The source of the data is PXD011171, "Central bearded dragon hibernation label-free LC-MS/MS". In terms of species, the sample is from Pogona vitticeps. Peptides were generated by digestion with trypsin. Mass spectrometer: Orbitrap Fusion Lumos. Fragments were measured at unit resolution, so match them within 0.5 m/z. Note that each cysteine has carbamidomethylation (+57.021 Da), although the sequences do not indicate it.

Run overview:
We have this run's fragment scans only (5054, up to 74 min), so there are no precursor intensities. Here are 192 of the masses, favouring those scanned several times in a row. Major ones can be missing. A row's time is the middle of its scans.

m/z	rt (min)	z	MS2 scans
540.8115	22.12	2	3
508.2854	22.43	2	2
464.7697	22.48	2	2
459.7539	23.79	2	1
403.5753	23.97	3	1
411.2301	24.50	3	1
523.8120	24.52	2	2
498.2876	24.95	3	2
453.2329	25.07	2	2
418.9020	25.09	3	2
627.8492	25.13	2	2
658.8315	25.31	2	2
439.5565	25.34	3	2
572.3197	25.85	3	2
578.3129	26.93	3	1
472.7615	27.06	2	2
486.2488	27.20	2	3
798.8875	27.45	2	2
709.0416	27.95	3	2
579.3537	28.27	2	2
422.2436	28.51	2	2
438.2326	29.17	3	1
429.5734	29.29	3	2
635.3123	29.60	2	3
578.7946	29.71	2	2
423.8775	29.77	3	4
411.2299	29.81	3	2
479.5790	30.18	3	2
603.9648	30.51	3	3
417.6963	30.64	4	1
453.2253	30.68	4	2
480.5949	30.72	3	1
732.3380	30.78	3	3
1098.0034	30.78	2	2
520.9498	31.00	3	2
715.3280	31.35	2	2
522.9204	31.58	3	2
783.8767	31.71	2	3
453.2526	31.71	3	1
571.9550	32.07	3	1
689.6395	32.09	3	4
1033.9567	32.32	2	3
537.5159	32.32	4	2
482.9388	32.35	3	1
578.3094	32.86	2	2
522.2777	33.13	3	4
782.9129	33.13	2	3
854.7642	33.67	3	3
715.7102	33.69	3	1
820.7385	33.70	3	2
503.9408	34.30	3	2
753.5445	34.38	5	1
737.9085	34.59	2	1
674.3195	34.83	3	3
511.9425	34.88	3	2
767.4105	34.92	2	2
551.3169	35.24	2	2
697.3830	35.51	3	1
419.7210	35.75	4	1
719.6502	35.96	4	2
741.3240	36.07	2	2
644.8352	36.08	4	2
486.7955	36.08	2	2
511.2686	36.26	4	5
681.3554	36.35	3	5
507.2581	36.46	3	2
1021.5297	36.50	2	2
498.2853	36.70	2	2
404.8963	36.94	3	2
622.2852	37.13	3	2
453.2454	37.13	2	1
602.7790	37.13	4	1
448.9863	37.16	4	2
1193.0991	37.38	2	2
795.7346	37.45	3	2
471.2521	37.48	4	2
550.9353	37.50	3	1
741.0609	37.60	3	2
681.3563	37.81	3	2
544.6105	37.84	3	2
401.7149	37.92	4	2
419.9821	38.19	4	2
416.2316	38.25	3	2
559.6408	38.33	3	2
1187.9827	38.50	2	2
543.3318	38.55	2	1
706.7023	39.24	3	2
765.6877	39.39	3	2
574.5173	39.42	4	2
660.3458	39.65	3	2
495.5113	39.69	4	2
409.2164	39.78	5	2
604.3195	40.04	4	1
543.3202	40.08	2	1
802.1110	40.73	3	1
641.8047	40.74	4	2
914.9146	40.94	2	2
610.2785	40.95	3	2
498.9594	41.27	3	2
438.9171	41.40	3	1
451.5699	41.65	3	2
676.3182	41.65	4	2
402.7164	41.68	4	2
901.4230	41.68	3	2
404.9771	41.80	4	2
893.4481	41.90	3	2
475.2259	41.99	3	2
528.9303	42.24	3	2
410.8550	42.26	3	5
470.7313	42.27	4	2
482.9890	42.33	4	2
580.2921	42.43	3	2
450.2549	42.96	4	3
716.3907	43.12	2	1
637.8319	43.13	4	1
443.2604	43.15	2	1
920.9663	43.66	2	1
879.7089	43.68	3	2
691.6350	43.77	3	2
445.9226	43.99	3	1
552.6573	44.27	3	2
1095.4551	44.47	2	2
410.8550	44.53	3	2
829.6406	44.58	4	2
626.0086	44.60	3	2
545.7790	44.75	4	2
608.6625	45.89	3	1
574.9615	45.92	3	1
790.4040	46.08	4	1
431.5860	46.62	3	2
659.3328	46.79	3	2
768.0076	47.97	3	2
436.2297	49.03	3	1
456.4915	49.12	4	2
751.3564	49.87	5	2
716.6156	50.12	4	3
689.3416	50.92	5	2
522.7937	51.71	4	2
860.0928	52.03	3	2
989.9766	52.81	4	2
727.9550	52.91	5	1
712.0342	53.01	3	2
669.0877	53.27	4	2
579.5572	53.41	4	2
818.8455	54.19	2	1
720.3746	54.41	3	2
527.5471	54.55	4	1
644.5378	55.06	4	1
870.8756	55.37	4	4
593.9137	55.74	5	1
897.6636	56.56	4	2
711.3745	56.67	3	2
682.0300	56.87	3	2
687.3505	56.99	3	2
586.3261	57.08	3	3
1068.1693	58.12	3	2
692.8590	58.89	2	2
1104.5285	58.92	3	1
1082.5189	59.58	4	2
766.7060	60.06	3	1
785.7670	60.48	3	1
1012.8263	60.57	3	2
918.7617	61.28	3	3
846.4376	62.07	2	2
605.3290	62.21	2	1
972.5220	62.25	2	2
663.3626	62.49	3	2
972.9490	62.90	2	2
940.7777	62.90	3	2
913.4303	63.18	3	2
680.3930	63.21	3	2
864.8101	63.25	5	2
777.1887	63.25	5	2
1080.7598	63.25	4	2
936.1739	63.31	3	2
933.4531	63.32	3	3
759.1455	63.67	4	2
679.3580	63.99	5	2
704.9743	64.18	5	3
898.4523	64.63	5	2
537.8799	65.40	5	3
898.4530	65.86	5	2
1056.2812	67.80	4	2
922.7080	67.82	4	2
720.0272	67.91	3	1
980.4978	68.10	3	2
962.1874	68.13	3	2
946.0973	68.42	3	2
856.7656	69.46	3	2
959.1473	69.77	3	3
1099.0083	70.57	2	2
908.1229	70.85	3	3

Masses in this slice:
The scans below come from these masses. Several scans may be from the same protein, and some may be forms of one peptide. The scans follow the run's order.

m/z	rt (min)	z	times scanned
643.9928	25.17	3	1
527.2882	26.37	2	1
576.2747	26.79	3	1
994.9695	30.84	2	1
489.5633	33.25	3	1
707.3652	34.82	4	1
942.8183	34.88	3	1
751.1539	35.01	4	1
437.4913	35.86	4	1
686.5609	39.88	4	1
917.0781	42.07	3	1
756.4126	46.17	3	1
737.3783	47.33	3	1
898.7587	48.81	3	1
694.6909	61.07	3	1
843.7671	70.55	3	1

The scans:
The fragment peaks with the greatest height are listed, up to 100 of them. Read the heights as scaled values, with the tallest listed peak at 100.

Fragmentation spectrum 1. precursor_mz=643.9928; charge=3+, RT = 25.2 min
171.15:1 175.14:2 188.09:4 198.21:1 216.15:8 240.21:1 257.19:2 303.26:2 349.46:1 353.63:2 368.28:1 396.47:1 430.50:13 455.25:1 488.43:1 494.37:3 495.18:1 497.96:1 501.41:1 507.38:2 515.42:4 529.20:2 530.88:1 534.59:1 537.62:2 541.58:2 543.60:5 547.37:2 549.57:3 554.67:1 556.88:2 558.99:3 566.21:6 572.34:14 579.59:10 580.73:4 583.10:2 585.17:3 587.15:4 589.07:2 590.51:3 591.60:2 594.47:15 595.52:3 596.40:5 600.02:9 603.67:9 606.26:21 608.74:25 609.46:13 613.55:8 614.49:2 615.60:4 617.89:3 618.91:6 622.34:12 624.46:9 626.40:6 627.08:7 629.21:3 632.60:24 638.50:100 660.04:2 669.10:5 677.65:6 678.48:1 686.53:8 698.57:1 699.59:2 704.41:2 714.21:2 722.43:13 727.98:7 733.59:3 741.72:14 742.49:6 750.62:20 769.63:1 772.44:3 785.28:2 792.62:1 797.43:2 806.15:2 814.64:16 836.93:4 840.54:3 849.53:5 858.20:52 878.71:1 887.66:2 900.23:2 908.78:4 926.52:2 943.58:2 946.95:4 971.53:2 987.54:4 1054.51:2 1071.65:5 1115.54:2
Matches:
1) NTSKQQQQKHQYQQR [99%]
Source protein: Eukaryotic translation initiation factor 3 subunit H (EIF3H, A0A6J0TCI4)
Peak assignments: a2 188.09, y6++ 430.50, y7++ 494.37, y13+++ 572.34, y4 594.47, y4 13C 595.52, y14+++ 606.26, y9++ 622.34, b11++ 669.10, y10++ 686.53, y5 722.43, y11++ or b12++ 750.62, y12++ or b13++ 814.64, y13++ 858.20, y14++ 908.78, y7 987.54, b9 1071.65, y8 1115.54

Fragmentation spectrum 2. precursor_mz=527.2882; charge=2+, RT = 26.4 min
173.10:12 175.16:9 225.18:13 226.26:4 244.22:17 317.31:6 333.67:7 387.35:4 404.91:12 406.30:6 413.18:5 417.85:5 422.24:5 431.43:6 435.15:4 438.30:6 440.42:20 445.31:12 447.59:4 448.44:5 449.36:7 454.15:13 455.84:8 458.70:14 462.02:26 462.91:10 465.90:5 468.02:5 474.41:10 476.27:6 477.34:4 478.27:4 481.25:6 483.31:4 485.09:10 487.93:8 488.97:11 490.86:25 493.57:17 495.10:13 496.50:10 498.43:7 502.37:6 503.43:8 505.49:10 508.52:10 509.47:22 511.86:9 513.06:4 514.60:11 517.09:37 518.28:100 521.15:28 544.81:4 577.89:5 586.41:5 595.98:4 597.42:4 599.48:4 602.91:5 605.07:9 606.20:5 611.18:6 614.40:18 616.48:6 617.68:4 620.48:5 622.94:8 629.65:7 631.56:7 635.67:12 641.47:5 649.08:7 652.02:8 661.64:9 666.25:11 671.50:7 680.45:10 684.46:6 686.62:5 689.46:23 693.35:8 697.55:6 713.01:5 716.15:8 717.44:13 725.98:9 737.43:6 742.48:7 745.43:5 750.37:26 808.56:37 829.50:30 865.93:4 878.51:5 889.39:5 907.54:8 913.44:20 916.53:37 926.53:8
Matches:
1) HSSKPAEGIK [99%]
Source protein: Protein piccolo isoform X3 (PCLO, A0ABM5GGW9)
Peak assignments: b2 225.18, y3 317.31, b4-H2O 422.24, y5 517.09, parent-H2O++ 518.28, y6 614.40, b7 737.43, y7 742.48, y8 829.50, b9-H2O 889.39, b9 907.54, y9 916.53

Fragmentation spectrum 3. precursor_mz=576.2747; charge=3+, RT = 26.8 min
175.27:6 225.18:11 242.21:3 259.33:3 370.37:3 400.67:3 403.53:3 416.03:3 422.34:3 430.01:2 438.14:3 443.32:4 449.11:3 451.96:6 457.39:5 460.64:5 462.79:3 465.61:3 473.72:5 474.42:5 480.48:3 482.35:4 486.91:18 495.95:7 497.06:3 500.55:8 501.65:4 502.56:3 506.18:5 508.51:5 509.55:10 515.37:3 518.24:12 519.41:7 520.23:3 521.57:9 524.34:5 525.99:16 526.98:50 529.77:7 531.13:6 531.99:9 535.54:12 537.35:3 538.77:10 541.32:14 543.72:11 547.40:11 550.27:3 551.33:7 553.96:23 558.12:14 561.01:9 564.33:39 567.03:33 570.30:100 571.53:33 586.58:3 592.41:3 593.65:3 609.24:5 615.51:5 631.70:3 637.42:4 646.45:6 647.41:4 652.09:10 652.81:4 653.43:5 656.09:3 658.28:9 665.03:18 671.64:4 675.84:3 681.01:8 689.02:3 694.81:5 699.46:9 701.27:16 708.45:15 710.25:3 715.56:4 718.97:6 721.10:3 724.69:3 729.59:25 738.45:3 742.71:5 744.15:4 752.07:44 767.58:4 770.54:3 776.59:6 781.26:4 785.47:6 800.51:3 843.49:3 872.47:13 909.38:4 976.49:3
Matches:
1) SHSSPGSSKSSSEGHLR [99%]
Source protein: Protein piccolo isoform X3 (PCLO, A0ABM5GGW9)
Peak assignments: b2 225.18, y4 482.35, y16+++ 547.40, parent-H2O+++ 570.30, b14++ 652.09, y13++ 665.03, y14-H2O++ 699.46, y14++ 708.45, y15++ 752.07, y7 785.47, y8 872.47

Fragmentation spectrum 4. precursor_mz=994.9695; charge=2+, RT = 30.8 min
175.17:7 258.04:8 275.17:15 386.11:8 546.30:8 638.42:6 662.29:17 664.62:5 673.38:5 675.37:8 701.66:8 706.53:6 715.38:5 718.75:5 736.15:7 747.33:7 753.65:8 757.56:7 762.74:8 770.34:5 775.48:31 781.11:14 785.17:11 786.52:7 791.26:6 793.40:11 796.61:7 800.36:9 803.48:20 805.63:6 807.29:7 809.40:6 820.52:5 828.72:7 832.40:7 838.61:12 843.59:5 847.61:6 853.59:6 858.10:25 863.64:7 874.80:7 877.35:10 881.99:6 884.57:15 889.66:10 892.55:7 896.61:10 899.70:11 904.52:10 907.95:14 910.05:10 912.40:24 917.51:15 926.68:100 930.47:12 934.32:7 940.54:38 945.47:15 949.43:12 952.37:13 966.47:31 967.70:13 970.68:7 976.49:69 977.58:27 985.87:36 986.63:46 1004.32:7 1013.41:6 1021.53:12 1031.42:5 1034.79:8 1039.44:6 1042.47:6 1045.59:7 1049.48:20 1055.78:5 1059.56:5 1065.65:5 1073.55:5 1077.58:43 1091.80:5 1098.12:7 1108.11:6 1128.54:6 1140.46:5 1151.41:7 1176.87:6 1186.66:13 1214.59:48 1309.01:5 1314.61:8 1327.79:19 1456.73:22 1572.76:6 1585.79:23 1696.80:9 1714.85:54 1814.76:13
Matches:
1) HHEEEIHHHKEEIER [99%]
Source protein: ATPase inhibitor, mitochondrial (ATP5IF1, A0A6J0V3U2)
Peak assignments: y1 175.17, b2 275.17, b3-H2O 386.11, y4 546.30, b5 662.29, y10++ 664.62, y5 675.37, a6 747.33, b6 775.48, y6-NH3 786.52, y12++ 793.40, y6 803.48, y13++ 858.10, b14++ 907.95, b7 912.40, y14-H2O++ 917.51, y14++ 926.68, y7 940.54, parent-H2O++ 985.87, a8 1021.53, b8-H2O 1031.42, b8 1049.48, y8-H2O 1059.56, y8 1077.58, b9 1186.66, y9 1214.59, b10 1314.61, y10 1327.79, y11 1456.73, b12 1572.76, y12 1585.79, y13-H2O 1696.80, y13 1714.85, b14 1814.76

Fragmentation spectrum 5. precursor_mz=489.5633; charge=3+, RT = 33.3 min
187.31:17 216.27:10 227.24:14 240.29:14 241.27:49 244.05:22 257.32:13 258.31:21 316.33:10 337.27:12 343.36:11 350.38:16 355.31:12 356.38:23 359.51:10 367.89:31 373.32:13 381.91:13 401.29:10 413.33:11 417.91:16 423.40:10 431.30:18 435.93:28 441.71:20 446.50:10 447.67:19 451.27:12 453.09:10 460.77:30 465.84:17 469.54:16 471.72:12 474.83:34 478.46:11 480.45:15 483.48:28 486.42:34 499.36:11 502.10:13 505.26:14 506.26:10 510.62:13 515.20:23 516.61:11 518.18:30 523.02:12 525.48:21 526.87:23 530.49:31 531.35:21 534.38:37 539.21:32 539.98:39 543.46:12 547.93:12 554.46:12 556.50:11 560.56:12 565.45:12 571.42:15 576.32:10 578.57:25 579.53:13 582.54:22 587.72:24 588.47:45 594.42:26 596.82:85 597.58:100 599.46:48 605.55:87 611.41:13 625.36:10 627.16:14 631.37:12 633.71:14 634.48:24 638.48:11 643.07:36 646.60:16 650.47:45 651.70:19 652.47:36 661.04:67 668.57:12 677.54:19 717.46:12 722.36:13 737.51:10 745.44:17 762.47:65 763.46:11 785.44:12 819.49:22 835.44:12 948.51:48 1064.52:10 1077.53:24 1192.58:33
Matches:
1) KKNDIYGEEDQQ [99%]
Source protein: Rab GDP dissociation inhibitor (GDI2, A0ABM5GLL2)
Peak assignments: b2 257.32, b6++ 381.91, b8++ 474.83, b4 486.42, b9-H2O++ 530.49, b9++ 539.21, a5 571.42, b10++ 596.82, b5 599.46, b11++ 661.04, b6 762.47, b6 13C 763.46, b7 819.49, b8 948.51, b9 1077.53, b10 1192.58

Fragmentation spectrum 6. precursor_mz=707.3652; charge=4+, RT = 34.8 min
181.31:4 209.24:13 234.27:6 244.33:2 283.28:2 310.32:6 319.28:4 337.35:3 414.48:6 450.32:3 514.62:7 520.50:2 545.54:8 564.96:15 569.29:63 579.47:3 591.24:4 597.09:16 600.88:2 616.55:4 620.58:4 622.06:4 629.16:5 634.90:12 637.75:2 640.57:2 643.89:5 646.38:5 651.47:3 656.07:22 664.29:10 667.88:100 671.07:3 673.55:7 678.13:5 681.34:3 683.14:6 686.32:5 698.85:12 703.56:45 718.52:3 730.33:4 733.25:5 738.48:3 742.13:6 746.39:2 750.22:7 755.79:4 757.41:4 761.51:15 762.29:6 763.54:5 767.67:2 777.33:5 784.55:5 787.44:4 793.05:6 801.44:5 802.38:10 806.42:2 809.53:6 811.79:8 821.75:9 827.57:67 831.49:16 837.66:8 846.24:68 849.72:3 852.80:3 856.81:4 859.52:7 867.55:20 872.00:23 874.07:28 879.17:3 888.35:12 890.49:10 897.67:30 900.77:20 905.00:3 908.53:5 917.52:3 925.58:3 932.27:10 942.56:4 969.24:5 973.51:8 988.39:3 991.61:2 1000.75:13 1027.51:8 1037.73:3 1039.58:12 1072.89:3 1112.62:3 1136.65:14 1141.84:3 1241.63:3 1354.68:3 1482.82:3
Matches:
1) HAQLESSHHPRQPGKPPDPGQPTLSK [98%]
Source protein: Protein piccolo isoform X3 (PCLO, A0ABM5GGW9)
Peak assignments: b2 209.24, y2 234.27, b3-H2O 319.28, b4 450.32, y5 545.54, y11++ 569.29, b5 579.47, b16+++ 597.09, y6 673.55, b21+++ 761.51, y8-H2O 809.53, y8 827.57, b15++ 846.24, b8 890.49, y17++ 900.77, y9 942.56, y18++ 969.24, b18++ 1000.75, b9 1027.51, y19++ 1037.73, y10 1039.58, y11 1136.65

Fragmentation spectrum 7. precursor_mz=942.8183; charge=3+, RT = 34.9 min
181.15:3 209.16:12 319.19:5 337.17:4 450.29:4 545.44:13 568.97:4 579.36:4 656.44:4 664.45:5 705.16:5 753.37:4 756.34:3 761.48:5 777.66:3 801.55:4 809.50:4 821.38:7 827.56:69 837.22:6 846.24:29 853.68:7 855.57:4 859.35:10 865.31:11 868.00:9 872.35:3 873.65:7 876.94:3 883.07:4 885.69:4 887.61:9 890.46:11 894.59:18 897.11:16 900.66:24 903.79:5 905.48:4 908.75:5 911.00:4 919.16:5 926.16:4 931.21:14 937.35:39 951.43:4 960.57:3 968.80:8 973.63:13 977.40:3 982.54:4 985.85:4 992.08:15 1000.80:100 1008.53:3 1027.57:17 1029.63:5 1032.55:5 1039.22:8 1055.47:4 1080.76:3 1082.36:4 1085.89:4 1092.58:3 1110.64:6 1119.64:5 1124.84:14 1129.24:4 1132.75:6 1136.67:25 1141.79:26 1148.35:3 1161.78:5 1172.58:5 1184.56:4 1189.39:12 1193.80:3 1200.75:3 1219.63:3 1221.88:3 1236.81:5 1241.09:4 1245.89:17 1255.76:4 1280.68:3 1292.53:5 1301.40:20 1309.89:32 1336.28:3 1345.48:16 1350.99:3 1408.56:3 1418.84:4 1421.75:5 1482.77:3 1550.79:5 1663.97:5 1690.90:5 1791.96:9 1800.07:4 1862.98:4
The same neutral mass as scan 6, at another charge and at about the same time. Recurring here: scan 6's b8, b9, b15++, b18++, y5, y8, y11 and y17++.
Matches:
1) HAQLESSHHPRQPGKPPDPGQPTLSK [99%]
Source protein: Protein piccolo isoform X3 (PCLO, A0ABM5GGW9)
Peak assignments: a2 181.15, b2 209.16, b3-H2O 319.19, b3 337.17, b4 450.29, y5 545.44, b5 579.36, y6-NH3 656.44, y8-H2O 809.50, y8 827.56, b15++ 846.24, b24+++ 865.31, b8 890.46, b16++ 894.59, y17++ 900.66, b18++ 1000.80, b9 1027.57, y11-NH3 1119.64, y21++ 1124.84, y11 1136.67, b21++ 1141.79, y22++ 1189.39, y23++ 1245.89, b11 1280.68, y24++ 1309.89, y25++ 1345.48, y14 1418.84, b15 1690.90, y17 1800.07

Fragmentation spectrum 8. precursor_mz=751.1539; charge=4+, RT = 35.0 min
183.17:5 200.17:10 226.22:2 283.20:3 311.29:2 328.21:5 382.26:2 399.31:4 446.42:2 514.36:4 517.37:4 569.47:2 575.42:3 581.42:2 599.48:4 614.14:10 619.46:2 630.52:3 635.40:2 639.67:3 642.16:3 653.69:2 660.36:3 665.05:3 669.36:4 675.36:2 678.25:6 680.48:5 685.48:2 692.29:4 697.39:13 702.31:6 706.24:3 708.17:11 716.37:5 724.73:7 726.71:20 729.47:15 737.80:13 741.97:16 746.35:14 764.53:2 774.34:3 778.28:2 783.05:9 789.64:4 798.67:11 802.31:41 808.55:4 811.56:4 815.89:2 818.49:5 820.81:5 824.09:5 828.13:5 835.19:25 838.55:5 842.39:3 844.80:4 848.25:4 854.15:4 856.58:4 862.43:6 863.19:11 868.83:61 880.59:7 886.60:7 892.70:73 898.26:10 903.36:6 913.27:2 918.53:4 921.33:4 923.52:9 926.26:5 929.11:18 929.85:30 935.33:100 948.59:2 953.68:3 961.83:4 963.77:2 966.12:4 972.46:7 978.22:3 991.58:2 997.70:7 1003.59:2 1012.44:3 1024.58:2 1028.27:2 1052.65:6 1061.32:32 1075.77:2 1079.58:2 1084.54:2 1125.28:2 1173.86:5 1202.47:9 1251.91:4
Matches:
1) AQQATVGPKPTQAQLQQPQKTPEQSRR [99%]
Source protein: Protein piccolo isoform X3 (PCLO, A0ABM5GGW9)
Peak assignments: b2 200.17, b3 328.21, b4 399.31, y10++ 614.14, y5 675.36, y18+++ 708.17, y12++ 741.97, y20+++ 783.05, y13++ 798.67, y22+++ 835.19, y23+++ 868.83, y15++ 898.26, y25+++ 935.33, y18++ 1061.32, b11 1079.58, y19++ 1125.28, y20++ 1173.86, y21++ 1202.47, y22++ 1251.91

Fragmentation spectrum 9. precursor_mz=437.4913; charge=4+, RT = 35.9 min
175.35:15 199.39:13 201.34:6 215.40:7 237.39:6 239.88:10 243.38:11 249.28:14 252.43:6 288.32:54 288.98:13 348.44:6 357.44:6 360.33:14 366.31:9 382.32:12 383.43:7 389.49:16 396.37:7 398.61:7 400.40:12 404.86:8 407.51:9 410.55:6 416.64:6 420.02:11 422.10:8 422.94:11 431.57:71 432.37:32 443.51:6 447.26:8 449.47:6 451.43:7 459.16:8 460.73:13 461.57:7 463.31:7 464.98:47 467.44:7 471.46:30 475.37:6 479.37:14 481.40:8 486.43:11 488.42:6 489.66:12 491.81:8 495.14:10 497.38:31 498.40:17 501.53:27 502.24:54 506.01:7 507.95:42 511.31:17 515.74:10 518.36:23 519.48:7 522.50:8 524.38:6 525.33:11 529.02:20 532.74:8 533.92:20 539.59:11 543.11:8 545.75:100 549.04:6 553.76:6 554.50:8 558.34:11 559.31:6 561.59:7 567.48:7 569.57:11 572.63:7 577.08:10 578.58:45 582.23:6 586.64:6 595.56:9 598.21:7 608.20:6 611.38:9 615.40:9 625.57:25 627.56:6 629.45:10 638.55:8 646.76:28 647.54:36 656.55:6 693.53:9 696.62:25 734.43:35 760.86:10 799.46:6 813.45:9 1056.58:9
Matches:
1) ILEVHVDKGMKHGQR [99%]
Source protein: DnaJ homolog subfamily A member 2 (DNAJA2, A0ABM5EV24)
Peak assignments: y1 175.35, a2 199.39, y3 360.33, y7++ 407.51, y12+++ 464.98, y8++ 471.46, y4-H2O 479.37, y4 497.38, y13+++ 507.95, b14+++ 525.33, y9++ 529.02, y14+++ 545.75, y10++ 578.58, y5 625.57, y12++ 696.62, y7 813.45, y9 1056.58

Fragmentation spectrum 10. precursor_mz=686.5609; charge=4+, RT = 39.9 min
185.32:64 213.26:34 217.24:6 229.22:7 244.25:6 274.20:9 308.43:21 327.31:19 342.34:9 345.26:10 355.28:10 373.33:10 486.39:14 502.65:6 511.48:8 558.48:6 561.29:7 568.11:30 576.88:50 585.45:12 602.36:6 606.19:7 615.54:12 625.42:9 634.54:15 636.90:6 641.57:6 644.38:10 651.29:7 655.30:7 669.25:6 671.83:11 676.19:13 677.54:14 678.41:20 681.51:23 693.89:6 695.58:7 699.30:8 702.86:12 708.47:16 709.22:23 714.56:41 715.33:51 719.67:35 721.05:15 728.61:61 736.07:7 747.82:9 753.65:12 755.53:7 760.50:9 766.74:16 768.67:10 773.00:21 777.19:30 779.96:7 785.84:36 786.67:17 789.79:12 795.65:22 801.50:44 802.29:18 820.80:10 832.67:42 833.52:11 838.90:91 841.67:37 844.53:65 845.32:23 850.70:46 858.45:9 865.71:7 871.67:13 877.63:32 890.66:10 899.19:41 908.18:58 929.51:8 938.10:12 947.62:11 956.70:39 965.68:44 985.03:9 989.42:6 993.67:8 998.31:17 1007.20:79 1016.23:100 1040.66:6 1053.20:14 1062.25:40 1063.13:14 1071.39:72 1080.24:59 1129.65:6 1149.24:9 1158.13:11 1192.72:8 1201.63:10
Matches:
1) IVESGVQTDDEDSTDMGYADRRQR [99%]
Source protein: Protein piccolo isoform X3 (PCLO, A0ABM5GGW9)
Peak assignments: a2 185.32, b2 213.26, y4++ 308.43, b3 342.34, b5 486.39, y8++ 511.48, y9++ 576.88, b6 585.45, y4 615.54, y10++ 634.54, y12++ 728.61, y19+++ 753.65, y13++ 785.84, y6 801.50, y22+++ 844.53, y14++ 850.70, y23+++ 877.63, b17++ 890.66, y15++ 908.18, b9 929.51, y16++ 965.68, y17++ 1016.23, y18++ 1080.24, y19++ 1129.65, y20++ 1158.13, y21++ 1201.63

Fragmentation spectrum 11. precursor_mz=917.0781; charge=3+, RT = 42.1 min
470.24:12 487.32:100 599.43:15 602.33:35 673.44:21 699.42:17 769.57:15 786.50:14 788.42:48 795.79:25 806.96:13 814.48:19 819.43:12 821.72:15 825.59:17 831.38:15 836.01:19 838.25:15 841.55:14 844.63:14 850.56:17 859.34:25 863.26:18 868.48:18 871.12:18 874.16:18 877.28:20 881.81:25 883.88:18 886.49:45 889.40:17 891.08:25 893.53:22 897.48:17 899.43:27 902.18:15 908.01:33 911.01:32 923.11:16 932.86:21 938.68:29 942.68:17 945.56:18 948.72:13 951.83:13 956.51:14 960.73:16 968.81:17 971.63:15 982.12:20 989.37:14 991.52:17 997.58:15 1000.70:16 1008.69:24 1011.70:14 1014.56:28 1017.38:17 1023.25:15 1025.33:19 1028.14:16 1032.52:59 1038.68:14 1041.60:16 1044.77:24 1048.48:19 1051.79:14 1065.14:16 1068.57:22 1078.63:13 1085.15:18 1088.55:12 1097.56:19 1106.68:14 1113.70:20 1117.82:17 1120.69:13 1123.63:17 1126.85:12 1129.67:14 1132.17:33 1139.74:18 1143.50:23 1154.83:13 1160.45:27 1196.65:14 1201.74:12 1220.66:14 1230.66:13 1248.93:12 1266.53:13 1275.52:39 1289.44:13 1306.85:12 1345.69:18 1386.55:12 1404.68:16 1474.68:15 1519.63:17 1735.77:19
Matches:
1) AKKGVDTSVQTDDEDQDEWDPTNR [99%]
Source protein: Protein piccolo isoform X3 (PCLO, A0ABM5GGW9)
Peak assignments: y4-NH3 470.24, y4 487.32, b6 599.43, y5 602.33, b13++ 673.44, b15-H2O++ 786.50, y6 788.42, y14++ or b9-H2O 868.48, b9 886.49, y7-H2O 899.43, b17-H2O++ 908.01, parent-H2O+++ 911.01, y15++ 932.86, y16++ 982.12, b10-NH3 997.58, b10 1014.56, y8 1032.52, b20++ 1132.17, y9-NH3 1143.50, y9 1160.45, b12 1230.66, y10 1275.52, b13 1345.69, y11-H2O 1386.55, y11 1404.68, b14 1474.68, y12 1519.63, y14 1735.77

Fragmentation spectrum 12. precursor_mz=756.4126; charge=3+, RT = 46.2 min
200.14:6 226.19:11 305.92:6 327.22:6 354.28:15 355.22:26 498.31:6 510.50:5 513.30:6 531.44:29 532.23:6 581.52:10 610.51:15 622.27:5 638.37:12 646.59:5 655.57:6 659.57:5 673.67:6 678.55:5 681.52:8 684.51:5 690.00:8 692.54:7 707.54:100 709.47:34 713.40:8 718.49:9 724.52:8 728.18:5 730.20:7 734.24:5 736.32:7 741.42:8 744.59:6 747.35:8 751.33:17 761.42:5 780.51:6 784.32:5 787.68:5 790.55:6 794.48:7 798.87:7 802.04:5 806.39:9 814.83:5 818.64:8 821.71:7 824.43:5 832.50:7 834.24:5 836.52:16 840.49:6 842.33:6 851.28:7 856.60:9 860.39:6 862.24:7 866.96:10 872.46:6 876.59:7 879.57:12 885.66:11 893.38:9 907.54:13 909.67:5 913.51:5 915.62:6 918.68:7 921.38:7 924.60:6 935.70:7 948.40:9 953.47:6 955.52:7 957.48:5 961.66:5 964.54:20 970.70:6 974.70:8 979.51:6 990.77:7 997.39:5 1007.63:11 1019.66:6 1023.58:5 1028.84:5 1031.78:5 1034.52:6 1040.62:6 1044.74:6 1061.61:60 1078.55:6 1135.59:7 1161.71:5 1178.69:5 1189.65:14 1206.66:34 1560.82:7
Matches:
1) AQQGLPKGNLAGAPGAEPPPLQR [99%]
Source protein: Protein piccolo isoform X3 (PCLO, A0ABM5GGW9)
Peak assignments: b2 200.14, y6++ 354.28, b5 498.31, y4 513.30, y10++ or b11-NH3++ 531.44, y5 610.51, y6 707.54, y15++ 744.59, b8 780.51, y7 836.52, y18++ 885.66, y8 907.54, y9 964.54, y20++ 970.70, b10 1007.63, y10 1061.61, b11 1078.55, b12 1135.59, y12 1189.65, b13 1206.66, b17 1560.82

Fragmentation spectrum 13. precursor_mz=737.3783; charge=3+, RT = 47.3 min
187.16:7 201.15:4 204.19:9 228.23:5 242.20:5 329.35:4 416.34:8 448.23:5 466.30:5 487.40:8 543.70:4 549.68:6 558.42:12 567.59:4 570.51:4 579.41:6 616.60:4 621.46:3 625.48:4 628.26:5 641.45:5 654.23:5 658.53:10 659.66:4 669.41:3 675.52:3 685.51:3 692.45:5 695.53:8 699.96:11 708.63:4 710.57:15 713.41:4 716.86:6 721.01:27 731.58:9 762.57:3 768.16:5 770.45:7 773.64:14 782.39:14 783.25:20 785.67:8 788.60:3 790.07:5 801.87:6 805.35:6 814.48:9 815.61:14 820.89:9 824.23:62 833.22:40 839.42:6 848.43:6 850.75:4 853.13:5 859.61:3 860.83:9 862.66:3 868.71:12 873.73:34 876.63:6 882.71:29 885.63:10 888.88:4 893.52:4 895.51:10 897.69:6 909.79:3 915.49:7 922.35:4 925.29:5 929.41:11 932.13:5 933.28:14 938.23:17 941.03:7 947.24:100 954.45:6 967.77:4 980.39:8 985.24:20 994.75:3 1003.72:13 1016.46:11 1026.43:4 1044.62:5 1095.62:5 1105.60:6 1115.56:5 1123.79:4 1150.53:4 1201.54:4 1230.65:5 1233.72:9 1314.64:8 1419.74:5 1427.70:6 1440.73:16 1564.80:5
Matches:
1) LKAQEAEPLDVSFSHAAPSGR [99%]
Source protein: Protein piccolo isoform X3 (PCLO, A0ABM5GGW9)
Peak assignments: b2 242.20, y4 416.34, y5 487.40, y11++ or y6 558.42, y20+++ 699.96, y14++ 721.01, parent-H2O+++ 731.58, b7 770.45, y8 782.39, y15++ 785.67, y16++ 820.89, a8 839.42, y17++ 885.63, y9 929.41, y19++ 985.24, y10 1016.46, b10 1095.62, y11 1115.56, y12 1230.65, y14 1440.73

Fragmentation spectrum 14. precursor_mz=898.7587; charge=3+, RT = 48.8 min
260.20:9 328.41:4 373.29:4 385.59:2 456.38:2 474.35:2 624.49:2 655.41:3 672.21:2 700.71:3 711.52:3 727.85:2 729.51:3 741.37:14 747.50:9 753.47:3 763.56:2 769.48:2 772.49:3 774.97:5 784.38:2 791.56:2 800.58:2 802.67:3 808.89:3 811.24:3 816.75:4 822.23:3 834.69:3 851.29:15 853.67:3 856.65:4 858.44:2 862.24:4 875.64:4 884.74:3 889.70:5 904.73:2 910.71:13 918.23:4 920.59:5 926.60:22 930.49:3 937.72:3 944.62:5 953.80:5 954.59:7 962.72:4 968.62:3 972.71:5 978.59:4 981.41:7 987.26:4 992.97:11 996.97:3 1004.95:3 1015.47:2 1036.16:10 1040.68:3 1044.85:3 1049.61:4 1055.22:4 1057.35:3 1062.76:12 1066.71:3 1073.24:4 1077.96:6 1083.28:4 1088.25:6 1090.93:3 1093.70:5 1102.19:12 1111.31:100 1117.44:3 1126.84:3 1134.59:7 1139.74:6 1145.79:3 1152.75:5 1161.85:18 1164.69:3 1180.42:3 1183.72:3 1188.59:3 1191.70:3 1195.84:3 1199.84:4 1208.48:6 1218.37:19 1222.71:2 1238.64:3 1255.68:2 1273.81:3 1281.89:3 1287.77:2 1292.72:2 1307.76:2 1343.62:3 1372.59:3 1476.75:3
Matches:
1) MQLTPGCSPTQPSPESFSASATRTR [99%]
Source protein: Protein piccolo isoform X3 (PCLO, A0ABM5GGW9)
Peak assignments: b2 260.20, b3 373.29, b4 474.35, y12++ 655.41, y21+++ 741.37, y14++ 747.50, y17++ 910.71, y20++ 1062.76, y21-H2O++ 1102.19, y21++ 1111.31, y22++ 1161.85, y23++ 1218.37

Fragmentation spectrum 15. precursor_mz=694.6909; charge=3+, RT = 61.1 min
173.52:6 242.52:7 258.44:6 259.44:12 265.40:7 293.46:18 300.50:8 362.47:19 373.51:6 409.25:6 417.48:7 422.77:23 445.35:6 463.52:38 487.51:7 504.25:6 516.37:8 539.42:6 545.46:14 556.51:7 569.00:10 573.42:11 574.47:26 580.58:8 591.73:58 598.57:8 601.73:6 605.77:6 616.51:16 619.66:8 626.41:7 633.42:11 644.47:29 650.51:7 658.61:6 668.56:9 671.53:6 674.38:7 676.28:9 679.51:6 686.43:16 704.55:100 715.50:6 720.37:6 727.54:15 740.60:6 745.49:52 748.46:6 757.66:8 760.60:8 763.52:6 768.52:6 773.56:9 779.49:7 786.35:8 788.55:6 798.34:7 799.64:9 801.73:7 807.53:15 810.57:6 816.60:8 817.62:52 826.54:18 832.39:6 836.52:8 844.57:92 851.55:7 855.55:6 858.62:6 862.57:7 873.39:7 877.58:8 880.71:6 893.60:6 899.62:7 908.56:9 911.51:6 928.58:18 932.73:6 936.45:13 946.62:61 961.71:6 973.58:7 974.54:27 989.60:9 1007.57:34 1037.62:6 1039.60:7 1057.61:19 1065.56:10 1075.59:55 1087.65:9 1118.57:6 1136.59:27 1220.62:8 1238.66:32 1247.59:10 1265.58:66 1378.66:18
Matches:
1) SLKSAEEVYEEILQTSQK [99%]
Source protein: Protein piccolo isoform X3 (PCLO, A0ABM5GGW9)
Peak assignments: y3 362.47, b8++ 422.77, y4-H2O 445.35, y4 463.52, b5 487.51, b10++ 569.00, y5-H2O 573.42, y5-NH3 574.47, y5 591.73, b6 616.51, b11++ 633.42, y6-H2O 686.43, y6 704.55, b7-H2O 727.54, b7 745.49, y7-H2O 799.64, b14++ 810.57, a8 816.60, y7 817.62, b8-H2O 826.54, b8 844.57, y15++ 877.58, y8-H2O 928.58, y8 946.62, b9 1007.57, y9 1075.59, b10 1136.59, y10 1238.66, b11-H2O 1247.59, b11 1265.58, b12 1378.66

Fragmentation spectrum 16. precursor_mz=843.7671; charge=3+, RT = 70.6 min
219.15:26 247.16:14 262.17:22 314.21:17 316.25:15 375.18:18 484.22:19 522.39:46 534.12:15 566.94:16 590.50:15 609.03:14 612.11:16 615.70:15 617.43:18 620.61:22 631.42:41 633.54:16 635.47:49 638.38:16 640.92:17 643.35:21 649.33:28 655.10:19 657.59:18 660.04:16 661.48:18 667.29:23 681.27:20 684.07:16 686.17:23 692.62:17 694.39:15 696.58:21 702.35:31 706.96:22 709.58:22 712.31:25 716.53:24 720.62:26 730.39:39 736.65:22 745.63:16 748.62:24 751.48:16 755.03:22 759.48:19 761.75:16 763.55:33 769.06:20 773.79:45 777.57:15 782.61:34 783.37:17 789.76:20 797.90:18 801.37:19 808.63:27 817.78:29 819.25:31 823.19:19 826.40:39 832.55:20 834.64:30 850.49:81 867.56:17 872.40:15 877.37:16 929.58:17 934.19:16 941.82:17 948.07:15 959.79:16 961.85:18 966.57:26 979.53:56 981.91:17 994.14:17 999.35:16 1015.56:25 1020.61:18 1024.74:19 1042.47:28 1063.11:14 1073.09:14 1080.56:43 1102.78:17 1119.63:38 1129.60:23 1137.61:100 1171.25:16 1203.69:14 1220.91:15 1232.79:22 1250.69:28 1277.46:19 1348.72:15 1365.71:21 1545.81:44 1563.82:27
Matches:
1) FVSVSDLFAPTDLGTESQIFISR [99%]
Source protein: Rab GDP dissociation inhibitor (GDI2, A0ABM5GLL2)
Peak assignments: a2 219.15, b2 247.16, y2 262.17, y3 375.18, y4 522.39, b12-H2O++ 631.42, y5 635.47, b14-H2O++ 716.53, b7-H2O 730.39, y6 763.55, y14++ 782.61, y7 850.49, y17++ or b18++ 948.07, b9 966.57, y8 979.53, y9 1080.56, y10-H2O 1119.63, y10 1137.61, y11 1250.69, y12-NH3 1348.72, y12 1365.71, y14 1563.82

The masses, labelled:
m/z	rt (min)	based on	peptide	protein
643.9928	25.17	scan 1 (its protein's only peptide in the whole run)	NTSKQQQQKHQYQQR	EIF3H (rests on one peptide)
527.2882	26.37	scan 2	HSSKPAEGIK	PCLO
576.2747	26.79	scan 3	SHSSPGSSKSSSEGHLR	PCLO
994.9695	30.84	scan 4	HHEEEIHHHKEEIER	ATP5IF1
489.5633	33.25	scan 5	KKNDIYGEEDQQ	GDI2
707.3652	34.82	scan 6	HAQLESSHHPRQPGKPPDPGQPTLSK	PCLO
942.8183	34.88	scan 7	HAQLESSHHPRQPGKPPDPGQPTLSK	PCLO
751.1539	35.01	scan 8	AQQATVGPKPTQAQLQQPQKTPEQSRR	PCLO
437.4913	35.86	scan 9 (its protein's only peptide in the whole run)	ILEVHVDKGMKHGQR	DNAJA2 (rests on one peptide)
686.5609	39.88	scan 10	IVESGVQTDDEDSTDMGYADRRQR	PCLO
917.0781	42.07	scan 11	AKKGVDTSVQTDDEDQDEWDPTNR	PCLO
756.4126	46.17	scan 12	AQQGLPKGNLAGAPGAEPPPLQR	PCLO
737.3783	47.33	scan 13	LKAQEAEPLDVSFSHAAPSGR	PCLO
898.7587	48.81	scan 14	MQLTPGCSPTQPSPESFSASATRTR	PCLO
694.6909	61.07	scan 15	SLKSAEEVYEEILQTSQK	PCLO
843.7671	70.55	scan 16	FVSVSDLFAPTDLGTESQIFISR	GDI2

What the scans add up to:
- Scans 2, 3, 6, 7, 8, 10, 11, 12, 13, 14 and 15: 10 peptides of Protein piccolo isoform X3 (PCLO, A0ABM5GGW9). These scans cover residues 71-119, 733-759, 2012-2029, 2172-2196, 3527-3574, 4410-4430, 4770-4779 and 4968-4984 of its 5299 residues.
- Scans 5 and 16: 2 peptides of Rab GDP dissociation inhibitor (GDI2, A0ABM5GLL2). These scans cover residues 496-518 and 553-564 of its 564 residues.